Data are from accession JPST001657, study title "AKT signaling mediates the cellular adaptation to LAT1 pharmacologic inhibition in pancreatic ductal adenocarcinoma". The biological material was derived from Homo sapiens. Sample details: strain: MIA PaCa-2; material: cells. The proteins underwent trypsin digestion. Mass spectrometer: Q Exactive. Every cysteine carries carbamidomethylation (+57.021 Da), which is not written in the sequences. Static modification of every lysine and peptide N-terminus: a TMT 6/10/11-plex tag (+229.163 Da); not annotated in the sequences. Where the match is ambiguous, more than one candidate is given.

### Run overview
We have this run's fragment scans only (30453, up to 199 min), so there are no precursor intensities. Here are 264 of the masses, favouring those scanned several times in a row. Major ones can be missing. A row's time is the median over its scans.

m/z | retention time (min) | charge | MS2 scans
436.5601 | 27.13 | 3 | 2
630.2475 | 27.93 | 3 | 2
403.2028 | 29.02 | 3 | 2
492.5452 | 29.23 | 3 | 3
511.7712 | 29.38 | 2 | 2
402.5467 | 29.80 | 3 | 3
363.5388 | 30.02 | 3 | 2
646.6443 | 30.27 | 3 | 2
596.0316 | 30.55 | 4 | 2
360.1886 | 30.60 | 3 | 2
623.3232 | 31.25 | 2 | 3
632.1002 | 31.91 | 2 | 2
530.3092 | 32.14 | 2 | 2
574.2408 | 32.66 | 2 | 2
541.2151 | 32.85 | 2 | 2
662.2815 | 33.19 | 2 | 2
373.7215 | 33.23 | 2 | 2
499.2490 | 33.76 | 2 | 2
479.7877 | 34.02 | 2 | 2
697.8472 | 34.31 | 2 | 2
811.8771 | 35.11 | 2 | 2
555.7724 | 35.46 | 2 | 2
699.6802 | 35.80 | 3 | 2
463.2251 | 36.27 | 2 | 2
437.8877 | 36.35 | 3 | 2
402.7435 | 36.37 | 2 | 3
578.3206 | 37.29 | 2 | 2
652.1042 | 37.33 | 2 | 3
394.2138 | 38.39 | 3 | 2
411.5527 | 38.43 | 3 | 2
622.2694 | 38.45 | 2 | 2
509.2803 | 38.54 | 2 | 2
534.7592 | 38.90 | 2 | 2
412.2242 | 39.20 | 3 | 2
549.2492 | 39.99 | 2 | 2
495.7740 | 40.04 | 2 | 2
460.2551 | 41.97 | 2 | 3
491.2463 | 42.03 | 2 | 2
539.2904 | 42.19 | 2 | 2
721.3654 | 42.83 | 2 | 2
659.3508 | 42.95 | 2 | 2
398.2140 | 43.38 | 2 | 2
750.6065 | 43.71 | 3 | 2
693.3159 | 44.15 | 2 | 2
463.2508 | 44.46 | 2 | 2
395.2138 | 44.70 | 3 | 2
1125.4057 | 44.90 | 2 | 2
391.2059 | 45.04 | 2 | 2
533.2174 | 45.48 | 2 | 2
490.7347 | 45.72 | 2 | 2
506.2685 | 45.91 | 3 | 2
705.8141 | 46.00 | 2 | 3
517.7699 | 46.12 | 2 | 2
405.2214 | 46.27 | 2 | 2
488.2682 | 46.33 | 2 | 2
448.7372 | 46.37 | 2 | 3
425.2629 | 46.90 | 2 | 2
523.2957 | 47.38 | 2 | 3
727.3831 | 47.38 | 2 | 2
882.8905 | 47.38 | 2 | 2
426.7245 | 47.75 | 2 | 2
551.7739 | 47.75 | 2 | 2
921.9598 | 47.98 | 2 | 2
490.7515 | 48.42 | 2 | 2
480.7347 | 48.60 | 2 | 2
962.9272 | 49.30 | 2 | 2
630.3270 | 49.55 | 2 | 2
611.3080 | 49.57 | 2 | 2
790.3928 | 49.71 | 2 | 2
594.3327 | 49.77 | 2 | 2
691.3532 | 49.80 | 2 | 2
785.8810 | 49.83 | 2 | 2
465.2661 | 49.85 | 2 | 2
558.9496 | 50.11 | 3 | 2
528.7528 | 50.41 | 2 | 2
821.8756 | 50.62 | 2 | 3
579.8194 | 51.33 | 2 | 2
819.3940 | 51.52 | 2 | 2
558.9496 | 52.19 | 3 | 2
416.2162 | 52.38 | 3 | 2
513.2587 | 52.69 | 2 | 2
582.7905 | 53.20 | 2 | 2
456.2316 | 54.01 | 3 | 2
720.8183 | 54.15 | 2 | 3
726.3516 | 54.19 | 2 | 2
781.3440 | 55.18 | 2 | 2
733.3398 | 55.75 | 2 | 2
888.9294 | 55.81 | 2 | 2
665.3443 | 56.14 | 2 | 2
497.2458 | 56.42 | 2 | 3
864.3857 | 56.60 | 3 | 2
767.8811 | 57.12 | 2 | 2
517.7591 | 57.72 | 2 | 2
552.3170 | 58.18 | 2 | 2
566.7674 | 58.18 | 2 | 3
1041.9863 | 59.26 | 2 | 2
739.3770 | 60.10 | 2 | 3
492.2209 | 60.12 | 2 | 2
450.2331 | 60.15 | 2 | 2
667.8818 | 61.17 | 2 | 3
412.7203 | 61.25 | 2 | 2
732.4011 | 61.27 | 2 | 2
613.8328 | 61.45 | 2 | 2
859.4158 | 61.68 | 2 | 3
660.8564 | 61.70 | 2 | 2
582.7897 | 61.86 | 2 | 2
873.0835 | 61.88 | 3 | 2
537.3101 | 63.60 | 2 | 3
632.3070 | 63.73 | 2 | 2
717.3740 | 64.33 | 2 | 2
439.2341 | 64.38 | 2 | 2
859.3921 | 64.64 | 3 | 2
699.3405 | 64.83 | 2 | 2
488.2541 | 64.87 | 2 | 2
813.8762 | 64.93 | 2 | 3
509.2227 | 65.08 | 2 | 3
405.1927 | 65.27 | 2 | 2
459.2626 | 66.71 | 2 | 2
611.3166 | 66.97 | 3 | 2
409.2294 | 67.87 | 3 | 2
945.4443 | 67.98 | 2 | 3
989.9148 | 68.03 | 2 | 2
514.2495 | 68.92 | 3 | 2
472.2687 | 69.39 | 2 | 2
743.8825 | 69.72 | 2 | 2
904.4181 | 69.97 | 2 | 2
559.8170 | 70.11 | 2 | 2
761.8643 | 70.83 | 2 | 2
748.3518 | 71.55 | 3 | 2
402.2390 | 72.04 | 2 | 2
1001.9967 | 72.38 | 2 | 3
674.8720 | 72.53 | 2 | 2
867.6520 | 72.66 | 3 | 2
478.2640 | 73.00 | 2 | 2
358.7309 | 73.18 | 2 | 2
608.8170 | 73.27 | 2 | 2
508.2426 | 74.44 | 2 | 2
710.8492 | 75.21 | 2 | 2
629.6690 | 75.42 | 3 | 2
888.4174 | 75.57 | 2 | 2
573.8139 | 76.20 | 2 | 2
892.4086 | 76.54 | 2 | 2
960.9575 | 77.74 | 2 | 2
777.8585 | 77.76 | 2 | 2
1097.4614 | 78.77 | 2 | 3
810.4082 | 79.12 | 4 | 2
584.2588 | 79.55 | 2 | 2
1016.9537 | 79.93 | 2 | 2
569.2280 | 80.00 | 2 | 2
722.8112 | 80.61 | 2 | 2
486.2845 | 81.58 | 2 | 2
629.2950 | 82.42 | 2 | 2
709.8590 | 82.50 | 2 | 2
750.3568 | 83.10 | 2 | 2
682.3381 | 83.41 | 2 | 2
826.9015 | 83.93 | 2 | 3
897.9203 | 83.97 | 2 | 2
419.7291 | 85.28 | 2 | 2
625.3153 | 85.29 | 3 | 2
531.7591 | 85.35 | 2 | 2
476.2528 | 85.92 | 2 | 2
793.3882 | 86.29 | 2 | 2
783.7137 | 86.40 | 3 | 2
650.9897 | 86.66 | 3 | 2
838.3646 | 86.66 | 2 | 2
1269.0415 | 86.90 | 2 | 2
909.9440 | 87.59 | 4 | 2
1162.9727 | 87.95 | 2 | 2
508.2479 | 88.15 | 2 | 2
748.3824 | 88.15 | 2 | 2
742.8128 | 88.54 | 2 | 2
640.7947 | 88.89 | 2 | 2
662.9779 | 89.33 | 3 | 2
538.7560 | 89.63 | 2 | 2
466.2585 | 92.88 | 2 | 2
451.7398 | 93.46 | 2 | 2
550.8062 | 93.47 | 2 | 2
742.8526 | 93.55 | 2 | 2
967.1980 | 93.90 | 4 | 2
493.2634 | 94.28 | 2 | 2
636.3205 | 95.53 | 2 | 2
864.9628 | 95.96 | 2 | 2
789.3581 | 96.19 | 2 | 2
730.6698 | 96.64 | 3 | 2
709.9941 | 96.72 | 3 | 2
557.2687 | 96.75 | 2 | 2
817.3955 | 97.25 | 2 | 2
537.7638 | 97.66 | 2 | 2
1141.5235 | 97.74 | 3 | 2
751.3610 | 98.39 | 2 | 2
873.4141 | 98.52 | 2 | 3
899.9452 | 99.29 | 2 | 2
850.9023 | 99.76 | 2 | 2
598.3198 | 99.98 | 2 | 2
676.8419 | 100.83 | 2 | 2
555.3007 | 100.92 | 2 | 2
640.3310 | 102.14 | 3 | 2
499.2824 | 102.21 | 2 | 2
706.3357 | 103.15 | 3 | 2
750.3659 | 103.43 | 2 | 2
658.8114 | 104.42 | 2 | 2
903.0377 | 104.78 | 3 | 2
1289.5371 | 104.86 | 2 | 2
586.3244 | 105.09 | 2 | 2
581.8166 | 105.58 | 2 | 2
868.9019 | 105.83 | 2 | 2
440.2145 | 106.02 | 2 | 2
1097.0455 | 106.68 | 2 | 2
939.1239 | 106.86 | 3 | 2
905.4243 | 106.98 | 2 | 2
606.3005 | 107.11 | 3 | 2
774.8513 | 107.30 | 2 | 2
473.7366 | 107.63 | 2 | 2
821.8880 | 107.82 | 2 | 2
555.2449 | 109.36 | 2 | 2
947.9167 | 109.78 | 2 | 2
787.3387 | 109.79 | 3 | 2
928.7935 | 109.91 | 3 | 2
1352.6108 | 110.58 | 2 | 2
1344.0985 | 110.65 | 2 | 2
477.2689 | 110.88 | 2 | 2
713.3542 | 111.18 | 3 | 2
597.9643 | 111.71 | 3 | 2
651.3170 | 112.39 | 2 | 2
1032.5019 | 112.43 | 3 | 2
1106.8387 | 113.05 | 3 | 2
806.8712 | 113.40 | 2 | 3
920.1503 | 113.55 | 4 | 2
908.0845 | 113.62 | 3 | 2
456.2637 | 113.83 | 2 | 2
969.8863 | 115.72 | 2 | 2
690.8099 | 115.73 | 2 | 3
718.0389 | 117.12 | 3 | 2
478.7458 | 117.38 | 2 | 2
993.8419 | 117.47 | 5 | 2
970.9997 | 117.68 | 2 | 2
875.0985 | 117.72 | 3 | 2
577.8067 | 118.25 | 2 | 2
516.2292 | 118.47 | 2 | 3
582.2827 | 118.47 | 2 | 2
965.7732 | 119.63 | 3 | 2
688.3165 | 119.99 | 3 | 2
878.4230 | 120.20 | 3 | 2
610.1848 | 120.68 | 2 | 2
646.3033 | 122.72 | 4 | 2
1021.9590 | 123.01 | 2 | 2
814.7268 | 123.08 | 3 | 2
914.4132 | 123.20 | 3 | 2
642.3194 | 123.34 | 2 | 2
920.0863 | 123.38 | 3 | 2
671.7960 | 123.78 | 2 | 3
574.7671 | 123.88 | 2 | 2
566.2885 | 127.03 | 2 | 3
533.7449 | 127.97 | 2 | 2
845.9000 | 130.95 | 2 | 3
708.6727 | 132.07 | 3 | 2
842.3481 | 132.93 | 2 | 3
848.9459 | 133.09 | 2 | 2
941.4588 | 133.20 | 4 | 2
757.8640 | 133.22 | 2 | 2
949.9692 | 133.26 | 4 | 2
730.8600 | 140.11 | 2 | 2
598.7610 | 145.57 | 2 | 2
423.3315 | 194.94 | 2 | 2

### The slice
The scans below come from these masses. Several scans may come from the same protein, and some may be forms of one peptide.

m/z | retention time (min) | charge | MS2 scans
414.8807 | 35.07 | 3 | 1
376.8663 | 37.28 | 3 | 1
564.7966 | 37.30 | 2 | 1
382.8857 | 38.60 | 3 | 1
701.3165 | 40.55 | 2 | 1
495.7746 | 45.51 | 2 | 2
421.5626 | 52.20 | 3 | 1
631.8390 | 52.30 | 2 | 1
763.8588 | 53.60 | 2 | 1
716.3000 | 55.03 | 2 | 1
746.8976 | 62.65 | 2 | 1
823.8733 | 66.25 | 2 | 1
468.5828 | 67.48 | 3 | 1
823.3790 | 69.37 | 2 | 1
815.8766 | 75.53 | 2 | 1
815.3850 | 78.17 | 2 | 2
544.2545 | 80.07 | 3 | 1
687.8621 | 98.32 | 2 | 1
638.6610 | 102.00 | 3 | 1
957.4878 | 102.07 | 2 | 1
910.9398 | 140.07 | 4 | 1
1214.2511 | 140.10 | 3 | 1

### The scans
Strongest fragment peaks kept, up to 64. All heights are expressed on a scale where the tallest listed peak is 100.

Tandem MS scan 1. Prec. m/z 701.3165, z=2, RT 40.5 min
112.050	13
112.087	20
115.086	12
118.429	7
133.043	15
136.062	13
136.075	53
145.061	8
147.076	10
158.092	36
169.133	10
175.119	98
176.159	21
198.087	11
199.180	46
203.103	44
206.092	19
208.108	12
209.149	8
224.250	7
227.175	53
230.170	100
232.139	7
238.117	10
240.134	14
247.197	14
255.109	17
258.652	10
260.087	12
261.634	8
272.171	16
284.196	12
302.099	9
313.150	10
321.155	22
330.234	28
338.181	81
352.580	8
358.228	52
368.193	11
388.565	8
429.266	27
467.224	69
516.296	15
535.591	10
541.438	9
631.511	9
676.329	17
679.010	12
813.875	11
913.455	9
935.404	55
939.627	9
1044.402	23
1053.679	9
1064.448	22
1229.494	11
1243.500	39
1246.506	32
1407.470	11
Best candidate: QASCSGDEYR, probability 0.99
Protein: Phosphoacetylglucosamine mutase (PGM3, O95394)
Interpreted peaks: y1 at 175.12 | y2 at 338.18 | y3 at 467.22 | y9 at 1044.40 | b1 at 358.23 | b2 at 429.27 | b3 at 516.30 | b4 at 676.33 | b7 at 935.40 | b8 at 1064.45 | y1-NH3 at 158.09 | y2-NH3 at 321.16 | a1 at 330.23 | int. SG at 145.06 | int. SGD at 260.09 | int. GDE at 302.10 | immonium R-NH3 at 112.09 | immonium C(cam) at 133.04 | immonium Y at 136.08 | cleaved tag at 230.17

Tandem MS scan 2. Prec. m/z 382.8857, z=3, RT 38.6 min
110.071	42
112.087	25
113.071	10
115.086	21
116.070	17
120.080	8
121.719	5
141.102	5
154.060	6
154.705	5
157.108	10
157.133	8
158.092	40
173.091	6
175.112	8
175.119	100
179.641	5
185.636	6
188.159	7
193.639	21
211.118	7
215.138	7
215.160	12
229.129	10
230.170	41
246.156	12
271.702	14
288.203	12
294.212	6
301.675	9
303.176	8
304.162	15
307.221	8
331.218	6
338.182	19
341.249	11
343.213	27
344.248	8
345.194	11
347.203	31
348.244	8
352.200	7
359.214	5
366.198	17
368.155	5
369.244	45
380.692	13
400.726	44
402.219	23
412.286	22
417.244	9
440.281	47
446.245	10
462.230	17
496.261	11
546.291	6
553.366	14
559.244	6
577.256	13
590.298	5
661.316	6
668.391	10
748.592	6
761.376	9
Best candidate: RALDDTAR, probability 0.95
Protein: Lamin-B1 (LMNB1, P20700)
Interpreted peaks: y1 at 175.12 | y2 at 246.16 | y3 at 347.20 | y4 at 462.23 | y5 at 577.26 | y7 at 761.38 | b1++ at 193.64 | b4++ at 343.21 | b5++ at 400.73 | y1-H2O at 157.11 | y1-NH3 at 158.09 | y2-NH3 at 229.13 | y5-H2O at 559.24 | b2-NH3 at 440.28 | b3-NH3 at 553.37 | b4-NH3 at 668.39 | int. TA at 173.09 | immonium R-NH3 at 112.09 | cleaved tag at 230.17

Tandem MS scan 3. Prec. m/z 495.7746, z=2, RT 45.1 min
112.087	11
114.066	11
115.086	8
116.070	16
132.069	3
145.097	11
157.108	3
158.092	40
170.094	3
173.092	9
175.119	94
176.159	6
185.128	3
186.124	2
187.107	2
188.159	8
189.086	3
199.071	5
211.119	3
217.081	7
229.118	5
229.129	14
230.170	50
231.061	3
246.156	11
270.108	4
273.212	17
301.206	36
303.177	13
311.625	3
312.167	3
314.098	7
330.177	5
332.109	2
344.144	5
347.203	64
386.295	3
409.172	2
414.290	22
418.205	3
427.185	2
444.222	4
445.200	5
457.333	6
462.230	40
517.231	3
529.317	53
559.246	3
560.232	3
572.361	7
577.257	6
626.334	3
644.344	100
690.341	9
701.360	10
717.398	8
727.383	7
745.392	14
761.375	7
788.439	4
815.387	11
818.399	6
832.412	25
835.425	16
Compared with scan 2, the neutral mass is about 156.10 Da lighter. The peaks in common include that scan's y1, y2, y3, y4 and y5.
Best candidate: ALDDTAR, probability 0.99
Protein: Lamin-B1 (LMNB1, P20700)
Interpreted peaks: y1 at 175.12 | y2 at 246.16 | y3 at 347.20 | y4 at 462.23 | y5 at 577.26 | y6 at 690.34 | b1 at 301.21 | b2 at 414.29 | b3 at 529.32 | b4 at 644.34 | b5 at 745.39 | y1-H2O at 157.11 | y1-NH3 at 158.09 | y2-NH3 at 229.13 | y3-NH3 at 330.18 | y4-H2O at 444.22 | y4-NH3 at 445.20 | y5-H2O at 559.25 | y5-NH3 at 560.23 | b4-H2O at 626.33 | b5-H2O at 727.38 | a1 at 273.21 | a2 at 386.30 | a5 at 717.40 | int. TA-CO at 145.10 | int. TA at 173.09 | int. DT-CO at 189.09 | int. DT-H2O at 199.07 | int. DT at 217.08 | int. LD at 229.12 | int. DD at 231.06 | int. DDT-H2O at 314.10 | int. DDT at 332.11 | int. LDD at 344.14 | immonium R-NH3 at 112.09 | cleaved tag at 230.17

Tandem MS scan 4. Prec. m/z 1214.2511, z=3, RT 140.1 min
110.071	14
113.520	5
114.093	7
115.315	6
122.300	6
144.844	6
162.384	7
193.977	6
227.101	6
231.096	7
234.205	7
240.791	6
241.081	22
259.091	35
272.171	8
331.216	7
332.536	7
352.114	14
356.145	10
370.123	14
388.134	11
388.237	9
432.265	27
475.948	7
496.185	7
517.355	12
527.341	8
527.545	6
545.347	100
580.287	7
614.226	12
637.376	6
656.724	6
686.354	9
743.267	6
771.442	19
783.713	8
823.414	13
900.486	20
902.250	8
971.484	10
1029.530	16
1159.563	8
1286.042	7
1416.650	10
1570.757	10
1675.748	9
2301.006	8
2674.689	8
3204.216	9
Best candidate: TTIPEEEEEEEEAAGVVVEEELFHQQGTPR, probability 0.90
Protein: Lamin-B1 (LMNB1, P20700)
Interpreted peaks: y2 at 272.17 | y6 at 686.35 | y7 at 823.41 | b1 at 331.22 | b2 at 432.27 | b3 at 545.35 | b5 at 771.44 | b6 at 900.49 | b7 at 1029.53 | b10 at 1416.65 | b3-H2O at 527.34 | a3 at 517.36 | int. PE at 227.10 | int. EE-CO at 231.10 | int. EE-H2O at 241.08 | int. EE at 259.09 | int. PEE at 356.15 | int. EEE-H2O at 370.12 | int. EEE at 388.13 | int. PEEEE at 614.23 | int. PEEEEE at 743.27 | immonium H at 110.07

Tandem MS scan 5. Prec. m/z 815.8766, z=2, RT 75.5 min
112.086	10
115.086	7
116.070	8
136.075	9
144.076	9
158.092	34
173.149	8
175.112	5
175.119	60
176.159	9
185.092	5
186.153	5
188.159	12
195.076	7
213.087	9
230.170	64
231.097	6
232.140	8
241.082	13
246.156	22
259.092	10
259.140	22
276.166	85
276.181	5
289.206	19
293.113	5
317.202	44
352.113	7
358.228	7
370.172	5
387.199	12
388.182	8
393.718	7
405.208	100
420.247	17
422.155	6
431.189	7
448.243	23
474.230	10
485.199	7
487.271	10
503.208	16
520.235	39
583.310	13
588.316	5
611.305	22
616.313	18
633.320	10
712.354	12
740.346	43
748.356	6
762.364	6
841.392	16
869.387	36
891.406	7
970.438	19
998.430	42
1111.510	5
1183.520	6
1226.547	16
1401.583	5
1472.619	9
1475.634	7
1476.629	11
Best candidate: SMYEEEIN(+0.98)ETR, probability 0.99
Protein: Lamin-B1 (LMNB1, P20700)
Interpreted peaks: y1 at 175.12 | y2 at 276.17 | y3 at 405.21 | y4 at 520.24 | y5 at 633.32 | y6 at 762.36 | y7 at 891.41 | y9 at 1183.52 | b1 at 317.20 | b2 at 448.24 | b3 at 611.31 | b4 at 740.35 | b5 at 869.39 | b6 at 998.43 | b7 at 1111.51 | b8 at 1226.55 | y1-NH3 at 158.09 | y2-NH3 at 259.14 | y3-H2O at 387.20 | y3-NH3 at 388.18 | y4-NH3 at 503.21 | a1 at 289.21 | a2 at 420.25 | a3 at 583.31 | a4 at 712.35 | a5 at 841.39 | a6 at 970.44 | int. ET-H2O at 213.09 | int. ET at 231.10 | int. EE-H2O at 241.08 | int. EE at 259.09 | int. YE at 293.11 | int. YEE at 422.16 | immonium R-NH3 at 112.09 | immonium Y at 136.08 | cleaved tag at 230.17

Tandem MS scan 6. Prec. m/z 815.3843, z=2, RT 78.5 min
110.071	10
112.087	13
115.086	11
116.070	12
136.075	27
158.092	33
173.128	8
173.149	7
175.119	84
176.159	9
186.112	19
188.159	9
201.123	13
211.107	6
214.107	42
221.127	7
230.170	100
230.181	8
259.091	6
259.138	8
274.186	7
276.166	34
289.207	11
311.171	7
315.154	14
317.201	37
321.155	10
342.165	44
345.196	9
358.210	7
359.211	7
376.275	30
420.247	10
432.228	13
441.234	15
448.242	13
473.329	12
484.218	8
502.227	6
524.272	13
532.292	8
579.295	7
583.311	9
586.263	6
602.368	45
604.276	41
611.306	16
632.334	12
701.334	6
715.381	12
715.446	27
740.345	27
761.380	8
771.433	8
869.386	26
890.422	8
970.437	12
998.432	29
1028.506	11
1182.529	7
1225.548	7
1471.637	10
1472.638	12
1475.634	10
Compared with scan 5, the neutral mass is about 0.98 Da lighter. Shared peaks include that scan's b1, b2, b3, b4, b5, b6, y1 and y2. Moved by the same mass: scan 5's b8 to 1225.55, y5 to 632.33, y6 to 761.38, y7 to 890.42, y9 to 1182.53.
Best candidate: SMYEEEINETR, probability 0.99
Protein: Lamin-B1 (LMNB1, P20700)
Interpreted peaks: y1 at 175.12 | y2 at 276.17 | y5 at 632.33 | y6 at 761.38 | y7 at 890.42 | y9 at 1182.53 | b1 at 317.20 | b2 at 448.24 | b3 at 611.31 | b4 at 740.35 | b5 at 869.39 | b6 at 998.43 | b8 at 1225.55 | y1-NH3 at 158.09 | y2-NH3 at 259.14 | y4-NH3 at 502.23 | a1 at 289.21 | a2 at 420.25 | a3 at 583.31 | a6 at 970.44 | immonium R-NH3 at 112.09 | immonium Y at 136.08 | cleaved tag at 230.17

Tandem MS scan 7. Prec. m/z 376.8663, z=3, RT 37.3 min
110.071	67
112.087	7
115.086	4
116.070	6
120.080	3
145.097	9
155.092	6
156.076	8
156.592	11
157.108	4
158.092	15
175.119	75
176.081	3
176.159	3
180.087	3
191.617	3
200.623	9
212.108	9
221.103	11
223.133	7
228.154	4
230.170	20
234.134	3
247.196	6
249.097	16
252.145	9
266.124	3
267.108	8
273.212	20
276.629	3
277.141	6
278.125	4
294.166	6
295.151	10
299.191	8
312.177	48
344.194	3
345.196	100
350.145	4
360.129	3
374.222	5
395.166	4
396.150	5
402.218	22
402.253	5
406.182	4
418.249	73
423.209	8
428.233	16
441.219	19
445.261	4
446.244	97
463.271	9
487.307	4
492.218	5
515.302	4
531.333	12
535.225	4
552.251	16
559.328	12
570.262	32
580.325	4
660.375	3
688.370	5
Best candidate: DTIEEHR, probability 0.99
Protein: Tryptophan--tRNA ligase, cytoplasmic (WARS1, P23381)
Interpreted peaks: y1 at 175.12 | y2 at 312.18 | y2++ at 156.59 | y3 at 441.22 | y4 at 570.26 | b1 at 345.20 | b2 at 446.24 | b3 at 559.33 | b4 at 688.37 | y1-H2O at 157.11 | y1-NH3 at 158.09 | y2-H2O at 294.17 | y2-NH3 at 295.15 | y3-H2O at 423.21 | y3-H2O++ at 212.11 | y4-H2O at 552.25 | y4-H2O++ at 276.63 | b2-H2O at 428.23 | a2 at 418.25 | a3 at 531.33 | a4 at 660.38 | int. EH-H2O at 249.10 | int. EH at 267.11 | int. EEH at 396.15 | immonium H at 110.07 | immonium R-NH3 at 112.09 | cleaved tag at 230.17

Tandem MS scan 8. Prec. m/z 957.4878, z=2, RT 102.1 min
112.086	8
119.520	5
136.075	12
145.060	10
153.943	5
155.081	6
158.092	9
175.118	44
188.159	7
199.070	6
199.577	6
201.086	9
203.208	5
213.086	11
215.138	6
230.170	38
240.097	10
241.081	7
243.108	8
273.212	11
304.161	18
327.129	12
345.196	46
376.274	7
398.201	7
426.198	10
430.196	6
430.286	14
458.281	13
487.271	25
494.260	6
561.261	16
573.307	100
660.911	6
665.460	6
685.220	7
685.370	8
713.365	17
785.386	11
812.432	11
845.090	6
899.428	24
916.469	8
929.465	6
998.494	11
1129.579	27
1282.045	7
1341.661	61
Best candidate: DLDPN(+0.98)NVIIEQEER, probability 0.98
Protein: Zinc finger CCHC domain-containing protein 17 (ZCCHC17, Q9NP64)
Interpreted peaks: y1 at 175.12 | y2 at 304.16 | y4 at 561.26 | y7 at 916.47 | y9 at 1129.58 | y11 at 1341.66 | b1 at 345.20 | b2 at 458.28 | b3 at 573.31 | b5 at 785.39 | b6 at 899.43 | b7 at 998.49 | y1-NH3 at 158.09 | a2 at 430.29 | int. DP at 213.09 | int. PN(+0.98)N at 327.13 | int. PN(+0.98)NV at 426.20 | immonium R-NH3 at 112.09 | cleaved tag at 230.17

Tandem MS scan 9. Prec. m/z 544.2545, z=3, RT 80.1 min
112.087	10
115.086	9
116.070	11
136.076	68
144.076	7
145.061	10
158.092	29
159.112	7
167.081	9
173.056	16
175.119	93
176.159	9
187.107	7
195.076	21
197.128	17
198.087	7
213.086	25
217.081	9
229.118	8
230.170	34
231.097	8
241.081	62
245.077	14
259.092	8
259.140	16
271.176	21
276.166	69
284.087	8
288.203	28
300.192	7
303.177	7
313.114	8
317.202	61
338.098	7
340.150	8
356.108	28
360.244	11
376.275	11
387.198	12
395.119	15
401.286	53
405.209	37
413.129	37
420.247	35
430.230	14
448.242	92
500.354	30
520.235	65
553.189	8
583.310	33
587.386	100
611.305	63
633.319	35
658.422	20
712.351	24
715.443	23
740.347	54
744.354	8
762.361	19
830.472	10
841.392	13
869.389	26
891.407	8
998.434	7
Same neutral mass as scan 5, at another charge, but 5 min later. Shared peaks include scan 5's b6, y1, y2, y3, y4, y5, y6 and y7.
Best candidate: SMYEEEIN(+0.98)ETR, probability 0.99
Protein: Lamin-B1 (LMNB1, P20700)
Interpreted peaks: y1 at 175.12 | y2 at 276.17 | y3 at 405.21 | y4 at 520.24 | y5 at 633.32 | y6 at 762.36 | y7 at 891.41 | b1 at 317.20 | b2 at 448.24 | b3 at 611.31 | b4 at 740.35 | b5 at 869.39 | b6 at 998.43 | y1-NH3 at 158.09 | y2-NH3 at 259.14 | y3-H2O at 387.20 | y6-H2O at 744.35 | b2-H2O at 430.23 | a2 at 420.25 | a3 at 583.31 | a4 at 712.35 | a5 at 841.39 | int. ET-H2O at 213.09 | int. N(+0.98)E-CO at 217.08 | int. IN(+0.98) at 229.12 | int. ET at 231.10 | int. EE-H2O at 241.08 | int. N(+0.98)E at 245.08 | int. EE at 259.09 | immonium R-NH3 at 112.09 | immonium Y at 136.08 | cleaved tag at 230.17

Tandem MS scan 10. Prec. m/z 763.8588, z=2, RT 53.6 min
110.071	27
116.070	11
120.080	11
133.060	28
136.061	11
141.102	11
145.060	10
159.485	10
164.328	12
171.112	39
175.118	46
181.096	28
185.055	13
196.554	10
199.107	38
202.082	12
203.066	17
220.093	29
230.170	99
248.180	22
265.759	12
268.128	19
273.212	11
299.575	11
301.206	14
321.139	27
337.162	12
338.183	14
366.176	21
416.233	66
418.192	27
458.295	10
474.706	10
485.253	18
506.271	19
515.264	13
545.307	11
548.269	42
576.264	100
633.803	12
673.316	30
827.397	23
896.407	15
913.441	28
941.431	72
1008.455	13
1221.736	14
Best candidate: ADCPPGNPAPTSN, probability 0.99
Protein: Tryptophan--tRNA ligase, cytoplasmic (WARS1, P23381)
Interpreted peaks: y1 at 133.06 | y2 at 220.09 | y3 at 321.14 | y4 at 418.19 | b1 at 301.21 | b2 at 416.23 | b3 at 576.26 | b4 at 673.32 | b6 at 827.40 | b7 at 941.43 | y2-H2O at 202.08 | y2-NH3 at 203.07 | a1 at 273.21 | a3 at 548.27 | a7 at 913.44 | int. PT-CO at 171.11 | int. PT-H2O at 181.10 | int. PT at 199.11 | int. PPGN at 366.18 | cleaved tag at 230.17

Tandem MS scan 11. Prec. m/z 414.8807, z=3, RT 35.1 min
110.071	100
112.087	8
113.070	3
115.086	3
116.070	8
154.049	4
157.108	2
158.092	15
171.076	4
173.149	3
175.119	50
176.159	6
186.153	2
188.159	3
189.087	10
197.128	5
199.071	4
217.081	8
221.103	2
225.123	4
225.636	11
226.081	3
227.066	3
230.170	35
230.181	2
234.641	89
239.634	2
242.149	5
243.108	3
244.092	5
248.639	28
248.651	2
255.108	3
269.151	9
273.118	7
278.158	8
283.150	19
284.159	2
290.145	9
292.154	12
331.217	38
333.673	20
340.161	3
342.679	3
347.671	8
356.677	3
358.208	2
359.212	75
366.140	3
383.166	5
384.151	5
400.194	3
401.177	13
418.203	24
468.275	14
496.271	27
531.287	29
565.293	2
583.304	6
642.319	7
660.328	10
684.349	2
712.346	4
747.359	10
Best candidate: EHSELQDR, probability 0.99
Protein: B-cell receptor-associated protein 29 (BCAP29, Q9UHQ4)
Interpreted peaks: y1 at 175.12 | y2 at 290.15 | y3 at 418.20 | y4 at 531.29 | y5 at 660.33 | y6 at 747.36 | b1 at 359.21 | b2 at 496.27 | b2++ at 248.64 | b3 at 583.30 | b3++ at 292.15 | b4 at 712.35 | b4++ at 356.68 | y1-H2O at 157.11 | y1-NH3 at 158.09 | y2-NH3 at 273.12 | y3-H2O at 400.19 | y3-NH3 at 401.18 | y5-H2O at 642.32 | b2-H2O++ at 239.63 | b3-H2O at 565.29 | b3-H2O++ at 283.15 | b4-H2O++ at 347.67 | a1 at 331.22 | a2 at 468.28 | a4 at 684.35 | int. SE-CO at 189.09 | int. SE-H2O at 199.07 | int. SE at 217.08 | int. LQ at 242.15 | int. QD at 244.09 | immonium H at 110.07 | immonium R-NH3 at 112.09 | cleaved tag at 230.17

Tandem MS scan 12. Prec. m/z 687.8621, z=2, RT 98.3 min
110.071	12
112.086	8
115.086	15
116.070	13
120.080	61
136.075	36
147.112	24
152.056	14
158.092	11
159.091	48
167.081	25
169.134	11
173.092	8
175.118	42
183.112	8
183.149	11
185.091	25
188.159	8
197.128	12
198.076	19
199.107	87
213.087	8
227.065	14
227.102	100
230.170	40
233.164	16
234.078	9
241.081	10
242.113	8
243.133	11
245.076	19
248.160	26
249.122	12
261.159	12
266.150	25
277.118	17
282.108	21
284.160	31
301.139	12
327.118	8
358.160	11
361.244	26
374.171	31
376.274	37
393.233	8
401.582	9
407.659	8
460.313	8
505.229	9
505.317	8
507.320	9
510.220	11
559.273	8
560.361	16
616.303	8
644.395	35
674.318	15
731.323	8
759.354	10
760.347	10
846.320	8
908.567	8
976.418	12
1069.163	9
Best candidate: none found

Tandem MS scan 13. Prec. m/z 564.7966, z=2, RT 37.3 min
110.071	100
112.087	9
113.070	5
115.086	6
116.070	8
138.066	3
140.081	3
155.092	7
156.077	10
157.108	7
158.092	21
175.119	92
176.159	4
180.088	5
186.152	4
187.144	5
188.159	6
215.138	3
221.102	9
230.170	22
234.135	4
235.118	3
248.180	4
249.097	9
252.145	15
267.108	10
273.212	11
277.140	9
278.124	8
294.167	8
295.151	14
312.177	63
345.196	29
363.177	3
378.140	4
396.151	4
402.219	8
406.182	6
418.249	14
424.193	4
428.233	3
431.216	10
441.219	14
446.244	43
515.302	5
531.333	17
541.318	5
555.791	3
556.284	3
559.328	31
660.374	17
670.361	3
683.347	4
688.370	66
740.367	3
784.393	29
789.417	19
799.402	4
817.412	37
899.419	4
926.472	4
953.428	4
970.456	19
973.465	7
The same neutral mass as scan 7, at another charge and at about the same time. Recurring here: scan 7's b1, b2, b3, b4, y1, y2 and y3.
Best candidate: DTIEEHR, probability 0.99
Protein: Tryptophan--tRNA ligase, cytoplasmic (WARS1, P23381)
Interpreted peaks: y1 at 175.12 | y2 at 312.18 | y3 at 441.22 | y5 at 683.35 | y6 at 784.39 | b1 at 345.20 | b2 at 446.24 | b3 at 559.33 | b4 at 688.37 | b5 at 817.41 | y1-H2O at 157.11 | y1-NH3 at 158.09 | y2-H2O at 294.17 | y2-NH3 at 295.15 | y3-NH3 at 424.19 | b2-H2O at 428.23 | b3-H2O at 541.32 | b4-H2O at 670.36 | b5-H2O at 799.40 | a2 at 418.25 | a3 at 531.33 | a4 at 660.37 | a5 at 789.42 | p-H2O++ at 555.79 | p-NH3++ at 556.28 | int. TI-CO at 187.14 | int. TI at 215.14 | int. EH-H2O at 249.10 | int. EH at 267.11 | int. EEH-H2O at 378.14 | int. EEH at 396.15 | immonium H at 110.07 | immonium R-NH3 at 112.09 | cleaved tag at 230.17

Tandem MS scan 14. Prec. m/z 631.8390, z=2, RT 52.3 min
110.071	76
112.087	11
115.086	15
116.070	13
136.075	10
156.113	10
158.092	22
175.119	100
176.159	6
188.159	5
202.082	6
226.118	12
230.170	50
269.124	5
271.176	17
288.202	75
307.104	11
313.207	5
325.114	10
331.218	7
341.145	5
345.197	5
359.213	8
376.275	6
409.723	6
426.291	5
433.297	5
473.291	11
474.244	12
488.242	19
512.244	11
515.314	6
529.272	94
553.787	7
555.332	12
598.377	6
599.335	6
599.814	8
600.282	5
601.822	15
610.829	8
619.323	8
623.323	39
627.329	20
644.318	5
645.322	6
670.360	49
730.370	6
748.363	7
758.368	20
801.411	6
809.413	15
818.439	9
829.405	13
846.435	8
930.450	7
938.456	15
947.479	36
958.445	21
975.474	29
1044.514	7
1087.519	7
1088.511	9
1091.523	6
Best candidate: EREMAEIR, probability 0.99
Protein: Lamin-B1 (LMNB1, P20700)
Interpreted peaks: y1 at 175.12 | y2 at 288.20 | y5 at 619.32 | y6 at 748.36 | b1 at 359.21 | b2 at 515.31 | b5 at 846.44 | b6 at 975.47 | b6++ at 488.24 | y1-NH3 at 158.09 | y2-NH3 at 271.18 | b3-NH3 at 627.33 | b4-NH3 at 758.37 | b5-NH3 at 829.41 | b6-NH3 at 958.45 | a1 at 331.22 | a5 at 818.44 | a6 at 947.48 | p-NH3++ at 623.32 | immonium R-NH3 at 112.09 | cleaved tag at 230.17

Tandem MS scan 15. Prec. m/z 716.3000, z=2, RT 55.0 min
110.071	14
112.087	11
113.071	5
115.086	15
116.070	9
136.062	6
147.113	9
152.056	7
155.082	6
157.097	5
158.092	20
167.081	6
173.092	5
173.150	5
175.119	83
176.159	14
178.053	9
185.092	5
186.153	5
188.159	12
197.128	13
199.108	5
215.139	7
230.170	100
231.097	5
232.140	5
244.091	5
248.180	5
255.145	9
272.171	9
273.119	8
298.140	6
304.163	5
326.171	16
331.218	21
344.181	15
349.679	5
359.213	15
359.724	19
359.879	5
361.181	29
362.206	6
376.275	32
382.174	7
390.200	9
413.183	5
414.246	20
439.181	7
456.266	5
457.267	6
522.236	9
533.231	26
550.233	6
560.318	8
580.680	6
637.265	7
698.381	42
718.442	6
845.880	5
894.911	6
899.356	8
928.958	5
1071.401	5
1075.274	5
Best candidate: CCSFDGDADR, probability 0.50
Protein: Phosphoacetylglucosamine mutase (PGM3, O95394), if the peptide is right
Interpreted peaks: y1 at 175.12 | y3 at 361.18 | y5 at 533.23 | b1 at 390.20 | b2 at 550.23 | b3 at 637.27 | b5 at 899.36 | b7 at 1071.40 | y1-NH3 at 158.09 | y2-NH3 at 273.12 | a1 at 362.21 | a2 at 522.24 | int. GDA at 244.09 | immonium R-NH3 at 112.09 | cleaved tag at 230.17

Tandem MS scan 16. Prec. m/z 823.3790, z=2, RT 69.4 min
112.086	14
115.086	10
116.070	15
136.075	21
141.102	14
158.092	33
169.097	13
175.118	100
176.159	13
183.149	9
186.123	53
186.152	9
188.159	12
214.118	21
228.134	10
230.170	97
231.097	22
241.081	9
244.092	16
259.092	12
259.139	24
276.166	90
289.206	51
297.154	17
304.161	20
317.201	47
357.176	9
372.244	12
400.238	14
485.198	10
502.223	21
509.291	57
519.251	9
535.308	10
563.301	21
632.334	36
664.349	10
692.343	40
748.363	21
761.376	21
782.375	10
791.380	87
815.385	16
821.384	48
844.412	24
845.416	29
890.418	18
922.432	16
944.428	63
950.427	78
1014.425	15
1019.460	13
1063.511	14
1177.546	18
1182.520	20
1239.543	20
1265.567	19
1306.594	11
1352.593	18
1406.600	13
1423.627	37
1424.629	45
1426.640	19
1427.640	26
Compared with scan 6, the neutral mass is about 15.99 Da heavier. Recurring here: that scan's b1, y1, y2, y5, y6, y7 and y9. Moved by the same mass: that scan's b6 to 1014.43.
Best candidate: SM(+15.99)YEEEINETR, probability 0.99
Protein: Lamin-B1 (LMNB1, P20700)
Interpreted peaks: y1 at 175.12 | y2 at 276.17 | y4 at 519.25 | y5 at 632.33 | y6 at 761.38 | y7 at 890.42 | y8 at 1019.46 | y9 at 1182.52 | b1 at 317.20 | b6 at 1014.43 | y1-NH3 at 158.09 | y2-NH3 at 259.14 | y4-NH3 at 502.22 | y10-CH4SO at 1265.57 | b2-CH4SO at 400.24 | b3-CH4SO at 563.30 | b4-CH4SO at 692.34 | b5-CH4SO at 821.38 | b6-CH4SO at 950.43 | b7-CH4SO at 1063.51 | b8-CH4SO at 1177.55 | b9-CH4SO at 1306.59 | b9-H2O at 1352.59 | a1 at 289.21 | p-CH4SO++ at 791.38 | int. EIN at 357.18 | immonium R-NH3 at 112.09 | immonium Y at 136.08 | cleaved tag at 230.17

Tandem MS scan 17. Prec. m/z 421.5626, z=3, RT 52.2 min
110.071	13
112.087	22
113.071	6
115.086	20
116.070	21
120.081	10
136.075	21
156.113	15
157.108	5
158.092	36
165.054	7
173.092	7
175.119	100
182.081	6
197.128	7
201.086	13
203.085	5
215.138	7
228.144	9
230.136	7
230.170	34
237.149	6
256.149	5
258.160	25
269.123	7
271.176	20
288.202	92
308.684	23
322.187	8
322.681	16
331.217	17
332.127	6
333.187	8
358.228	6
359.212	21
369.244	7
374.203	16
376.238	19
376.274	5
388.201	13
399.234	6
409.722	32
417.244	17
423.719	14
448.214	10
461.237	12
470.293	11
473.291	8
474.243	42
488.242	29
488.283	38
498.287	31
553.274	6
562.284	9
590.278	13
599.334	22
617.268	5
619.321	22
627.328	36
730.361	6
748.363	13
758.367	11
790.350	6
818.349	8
Same neutral mass as scan 14, at another charge and at about the same time. Recurring here: scan 14's b1, b6++, y1, y2, y5 and y6.
Best candidate: EREMAEIR, probability 0.99
Protein: Lamin-B1 (LMNB1, P20700)
Interpreted peaks: y1 at 175.12 | y2 at 288.20 | y3 at 417.24 | y4 at 488.28 | y5 at 619.32 | y6 at 748.36 | b1 at 359.21 | b2++ at 258.16 | b3++ at 322.68 | b4++ at 388.20 | b5++ at 423.72 | b6++ at 488.24 | y1-H2O at 157.11 | y1-NH3 at 158.09 | y2-NH3 at 271.18 | y3-H2O at 399.23 | b2-NH3 at 498.29 | b3-NH3 at 627.33 | b4-NH3 at 758.37 | a1 at 331.22 | int. AE-CO at 173.09 | int. AE at 201.09 | int. MA at 203.09 | int. EMA at 332.13 | immonium R-NH3 at 112.09 | cleaved tag at 230.17

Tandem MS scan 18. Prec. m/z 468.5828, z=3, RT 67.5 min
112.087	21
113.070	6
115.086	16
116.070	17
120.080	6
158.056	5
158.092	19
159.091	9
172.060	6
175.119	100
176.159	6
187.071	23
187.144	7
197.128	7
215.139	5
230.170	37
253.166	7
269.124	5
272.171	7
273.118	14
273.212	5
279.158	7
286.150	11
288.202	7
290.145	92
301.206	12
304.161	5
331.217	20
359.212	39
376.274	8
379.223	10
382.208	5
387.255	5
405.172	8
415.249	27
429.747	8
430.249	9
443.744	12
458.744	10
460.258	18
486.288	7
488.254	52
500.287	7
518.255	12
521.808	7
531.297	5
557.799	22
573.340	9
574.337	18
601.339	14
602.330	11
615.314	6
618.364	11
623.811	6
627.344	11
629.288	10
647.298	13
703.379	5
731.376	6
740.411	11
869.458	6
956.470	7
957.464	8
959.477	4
Best candidate: EELRELN(+0.98)DR, probability 0.99
Protein: Lamin-B1 (LMNB1, P20700) (or a close relative)
Interpreted peaks: y1 at 175.12 | y2 at 290.15 | y3 at 405.17 | y4 at 518.26 | y5 at 647.30 | y7++ at 458.74 | b1 at 359.21 | b2 at 488.25 | b3 at 601.34 | b4++ at 379.22 | b5++ at 443.74 | b6++ at 500.29 | b7++ at 557.80 | b8++ at 615.31 | y1-NH3 at 158.09 | y2-NH3 at 273.12 | y5-H2O at 629.29 | b4-NH3 at 740.41 | b5-NH3 at 869.46 | a1 at 331.22 | a2 at 460.26 | a3 at 573.34 | int. RE at 286.15 | immonium R-NH3 at 112.09 | cleaved tag at 230.17

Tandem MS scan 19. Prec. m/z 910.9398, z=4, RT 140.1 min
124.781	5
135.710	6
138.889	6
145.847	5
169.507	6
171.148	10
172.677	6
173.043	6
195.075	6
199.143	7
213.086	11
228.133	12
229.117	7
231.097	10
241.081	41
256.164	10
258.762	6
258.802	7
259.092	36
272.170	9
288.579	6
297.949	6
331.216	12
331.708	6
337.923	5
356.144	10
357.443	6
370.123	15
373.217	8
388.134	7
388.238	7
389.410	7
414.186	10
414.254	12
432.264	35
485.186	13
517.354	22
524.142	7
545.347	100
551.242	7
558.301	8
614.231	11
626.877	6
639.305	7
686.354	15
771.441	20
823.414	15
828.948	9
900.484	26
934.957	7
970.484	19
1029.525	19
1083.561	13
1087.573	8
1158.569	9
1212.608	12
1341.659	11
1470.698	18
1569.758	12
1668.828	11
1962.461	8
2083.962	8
The same neutral mass as scan 4, at another charge and at about the same time. Shared peaks include that scan's b2, b3, b5, b6, b7, y2, y6 and y7.
Best candidate: TTIPEEEEEEEEAAGVVVEEELFHQQGTPR, probability 0.99
Protein: Lamin-B1 (LMNB1, P20700)
Interpreted peaks: y2 at 272.17 | y3 at 373.22 | y5 at 558.30 | y6 at 686.35 | y7 at 823.41 | y8 at 970.48 | y9 at 1083.56 | y10 at 1212.61 | y11 at 1341.66 | y12 at 1470.70 | y13 at 1569.76 | y14 at 1668.83 | b1 at 331.22 | b2 at 432.26 | b3 at 545.35 | b5 at 771.44 | b6 at 900.48 | b7 at 1029.53 | b8 at 1158.57 | b2-H2O at 414.25 | a3 at 517.35 | int. VV-CO at 171.15 | int. VV at 199.14 | int. AGV at 228.13 | int. VE at 229.12 | int. EE-CO at 231.10 | int. EE-H2O at 241.08 | int. GVV at 256.16 | int. EE at 259.09 | int. PEE at 356.14 | int. EEE-H2O at 370.12 | int. EEE at 388.13 | int. PEEE at 485.19 | int. PEEEE at 614.23

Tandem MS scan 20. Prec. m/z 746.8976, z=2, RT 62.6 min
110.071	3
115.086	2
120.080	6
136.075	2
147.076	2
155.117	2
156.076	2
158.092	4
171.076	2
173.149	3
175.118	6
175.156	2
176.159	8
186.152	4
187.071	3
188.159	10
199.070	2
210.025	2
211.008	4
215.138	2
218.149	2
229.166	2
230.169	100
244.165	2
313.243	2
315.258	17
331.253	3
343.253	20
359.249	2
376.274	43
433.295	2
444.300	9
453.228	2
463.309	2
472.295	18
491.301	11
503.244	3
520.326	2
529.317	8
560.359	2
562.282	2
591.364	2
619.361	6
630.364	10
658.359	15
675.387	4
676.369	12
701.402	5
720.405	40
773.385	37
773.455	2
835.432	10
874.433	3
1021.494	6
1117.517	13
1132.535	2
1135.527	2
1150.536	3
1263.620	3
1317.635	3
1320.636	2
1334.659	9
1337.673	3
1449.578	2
Best candidate: LEDASNEEK, probability 0.30; alternatively LEDASENEK, probability 0.10
Protein: Coiled-coil domain-containing protein 171 (CCDC171, Q6TFL3), if the peptide is right
Interpreted peaks (first sequence): y1 at 376.27 | y5 at 835.43 | y7 at 1021.49 | y8 at 1150.54 | b1 at 343.25 | b2 at 472.30 | b4 at 658.36 | b8 at 1117.52 | y1-NH3 at 359.25 | y8-H2O at 1132.54 | a1 at 315.26 | a2 at 444.30 | a4 at 630.36 | cleaved tag at 230.17

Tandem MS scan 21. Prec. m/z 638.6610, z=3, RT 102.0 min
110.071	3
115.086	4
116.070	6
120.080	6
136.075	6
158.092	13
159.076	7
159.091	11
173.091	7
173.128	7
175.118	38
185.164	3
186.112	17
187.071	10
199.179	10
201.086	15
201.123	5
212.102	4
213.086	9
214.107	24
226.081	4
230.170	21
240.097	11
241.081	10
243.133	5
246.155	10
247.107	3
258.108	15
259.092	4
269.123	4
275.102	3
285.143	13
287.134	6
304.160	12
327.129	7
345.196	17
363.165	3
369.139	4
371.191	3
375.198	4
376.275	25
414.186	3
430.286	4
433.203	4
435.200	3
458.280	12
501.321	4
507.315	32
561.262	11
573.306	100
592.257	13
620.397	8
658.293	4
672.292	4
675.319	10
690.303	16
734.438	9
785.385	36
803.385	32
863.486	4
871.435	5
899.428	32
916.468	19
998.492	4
The same neutral mass as scan 8, at another charge and at about the same time. Recurring here: that scan's b3, b5, b6, b7, y1, y2, y4 and y7.
Best candidate: DLDPN(+0.98)NVIIEQEER, probability 0.95
Protein: Zinc finger CCHC domain-containing protein 17 (ZCCHC17, Q9NP64)
Interpreted peaks: y1 at 175.12 | y2 at 304.16 | y3 at 433.20 | y4 at 561.26 | y5 at 690.30 | y6 at 803.39 | y7 at 916.47 | b1 at 345.20 | b2 at 458.28 | b3 at 573.31 | b5 at 785.39 | b6 at 899.43 | b7 at 998.49 | y1-NH3 at 158.09 | y2-NH3 at 287.13 | y5-H2O at 672.29 | a2 at 430.29 | a6 at 871.44 | int. DP at 213.09 | int. EQ-H2O at 240.10 | int. EE-H2O at 241.08 | int. IE at 243.13 | int. EQ at 258.11 | int. EE at 259.09 | int. PN(+0.98)N at 327.13 | int. IEQ at 371.19 | cleaved tag at 230.17

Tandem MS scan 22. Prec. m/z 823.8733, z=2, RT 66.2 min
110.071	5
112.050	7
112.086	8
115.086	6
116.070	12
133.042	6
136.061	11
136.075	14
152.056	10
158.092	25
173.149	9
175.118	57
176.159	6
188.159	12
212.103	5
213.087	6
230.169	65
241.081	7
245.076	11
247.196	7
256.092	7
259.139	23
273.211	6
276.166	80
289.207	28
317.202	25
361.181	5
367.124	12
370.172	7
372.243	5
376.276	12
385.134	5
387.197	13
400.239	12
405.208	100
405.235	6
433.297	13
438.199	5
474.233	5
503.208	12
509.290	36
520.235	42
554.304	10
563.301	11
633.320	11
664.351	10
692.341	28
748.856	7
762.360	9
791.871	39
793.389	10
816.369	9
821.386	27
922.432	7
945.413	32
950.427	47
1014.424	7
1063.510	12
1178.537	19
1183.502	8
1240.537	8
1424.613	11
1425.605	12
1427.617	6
Against scan 16, the neutral mass is about 0.99 Da heavier. The peaks in common include scan 16's b1, b6, y1 and y2. Shifted by that mass: that scan's y4 to 520.24, y5 to 633.32, y6 to 762.36, y9 to 1183.50.
Best candidate: SM(+15.99)YEEEIN(+0.98)ETR, probability 0.99
Protein: Lamin-B1 (LMNB1, P20700)
Interpreted peaks: y1 at 175.12 | y2 at 276.17 | y3 at 405.21 | y4 at 520.24 | y5 at 633.32 | y6 at 762.36 | y9 at 1183.50 | b1 at 317.20 | b6 at 1014.42 | y1-NH3 at 158.09 | y2-NH3 at 259.14 | y3-H2O at 387.20 | y4-NH3 at 503.21 | b2-CH4SO at 400.24 | b3-CH4SO at 563.30 | b4-CH4SO at 692.34 | b5-CH4SO at 821.39 | b6-CH4SO at 950.43 | b7-CH4SO at 1063.51 | b8-CH4SO at 1178.54 | a1 at 289.21 | p-CH4SO++ at 791.87 | int. N(+0.98)E at 245.08 | immonium R-NH3 at 112.09 | immonium Y at 136.08 | cleaved tag at 230.17

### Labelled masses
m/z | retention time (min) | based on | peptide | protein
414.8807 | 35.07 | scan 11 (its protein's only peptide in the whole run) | EHSELQDR | BCAP29 (rests on one peptide)
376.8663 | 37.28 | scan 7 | DTIEEHR | WARS1
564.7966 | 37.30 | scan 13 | DTIEEHR | WARS1
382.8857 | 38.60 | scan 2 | RALDDTAR | LMNB1
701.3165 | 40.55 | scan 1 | QASCSGDEYR | PGM3
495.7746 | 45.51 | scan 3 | ALDDTAR | LMNB1
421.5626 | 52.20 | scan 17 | EREMAEIR | LMNB1
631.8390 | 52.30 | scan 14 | EREMAEIR | LMNB1
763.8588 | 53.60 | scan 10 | ADCPPGNPAPTSN | WARS1
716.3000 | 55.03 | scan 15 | CCSFDGDADR (only a guess) | PGM3, if the peptide is right
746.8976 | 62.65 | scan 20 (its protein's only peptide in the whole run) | LEDASNEEK (only a guess) | CCDC171, if the peptide is right (rests on one peptide)
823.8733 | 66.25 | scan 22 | SM(+15.99)YEEEIN(+0.98)ETR | LMNB1
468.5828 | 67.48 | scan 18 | EELRELN(+0.98)DR | LMNB1 (or a close relative)
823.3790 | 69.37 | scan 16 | SM(+15.99)YEEEINETR | LMNB1
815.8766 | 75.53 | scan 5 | SMYEEEIN(+0.98)ETR | LMNB1
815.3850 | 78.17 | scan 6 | SMYEEEINETR | LMNB1
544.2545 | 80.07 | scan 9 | SMYEEEIN(+0.98)ETR | LMNB1
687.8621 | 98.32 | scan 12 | unassigned | -
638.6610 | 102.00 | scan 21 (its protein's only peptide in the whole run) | DLDPN(+0.98)NVIIEQEER | ZCCHC17 (rests on one peptide)
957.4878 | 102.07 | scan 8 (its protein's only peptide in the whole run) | DLDPN(+0.98)NVIIEQEER | ZCCHC17 (rests on one peptide)
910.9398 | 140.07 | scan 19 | TTIPEEEEEEEEAAGVVVEEELFHQQGTPR | LMNB1
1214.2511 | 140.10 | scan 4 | TTIPEEEEEEEEAAGVVVEEELFHQQGTPR | LMNB1

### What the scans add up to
- Scans 2, 3, 4, 5, 6, 9, 14, 16, 17, 18, 19 and 22: 6 peptides of Lamin-B1 (LMNB1, P20700). These scans cover residues 34-42, 91-98, 210-220, 343-350 and 548-577 of its 586 residues. 1 of the peptides could also come from a close relative.
- Scans 7, 10 and 13: 2 peptides of Tryptophan--tRNA ligase, cytoplasmic (WARS1, P23381). These scans cover residues 60-72 and 382-388 of its 471 residues.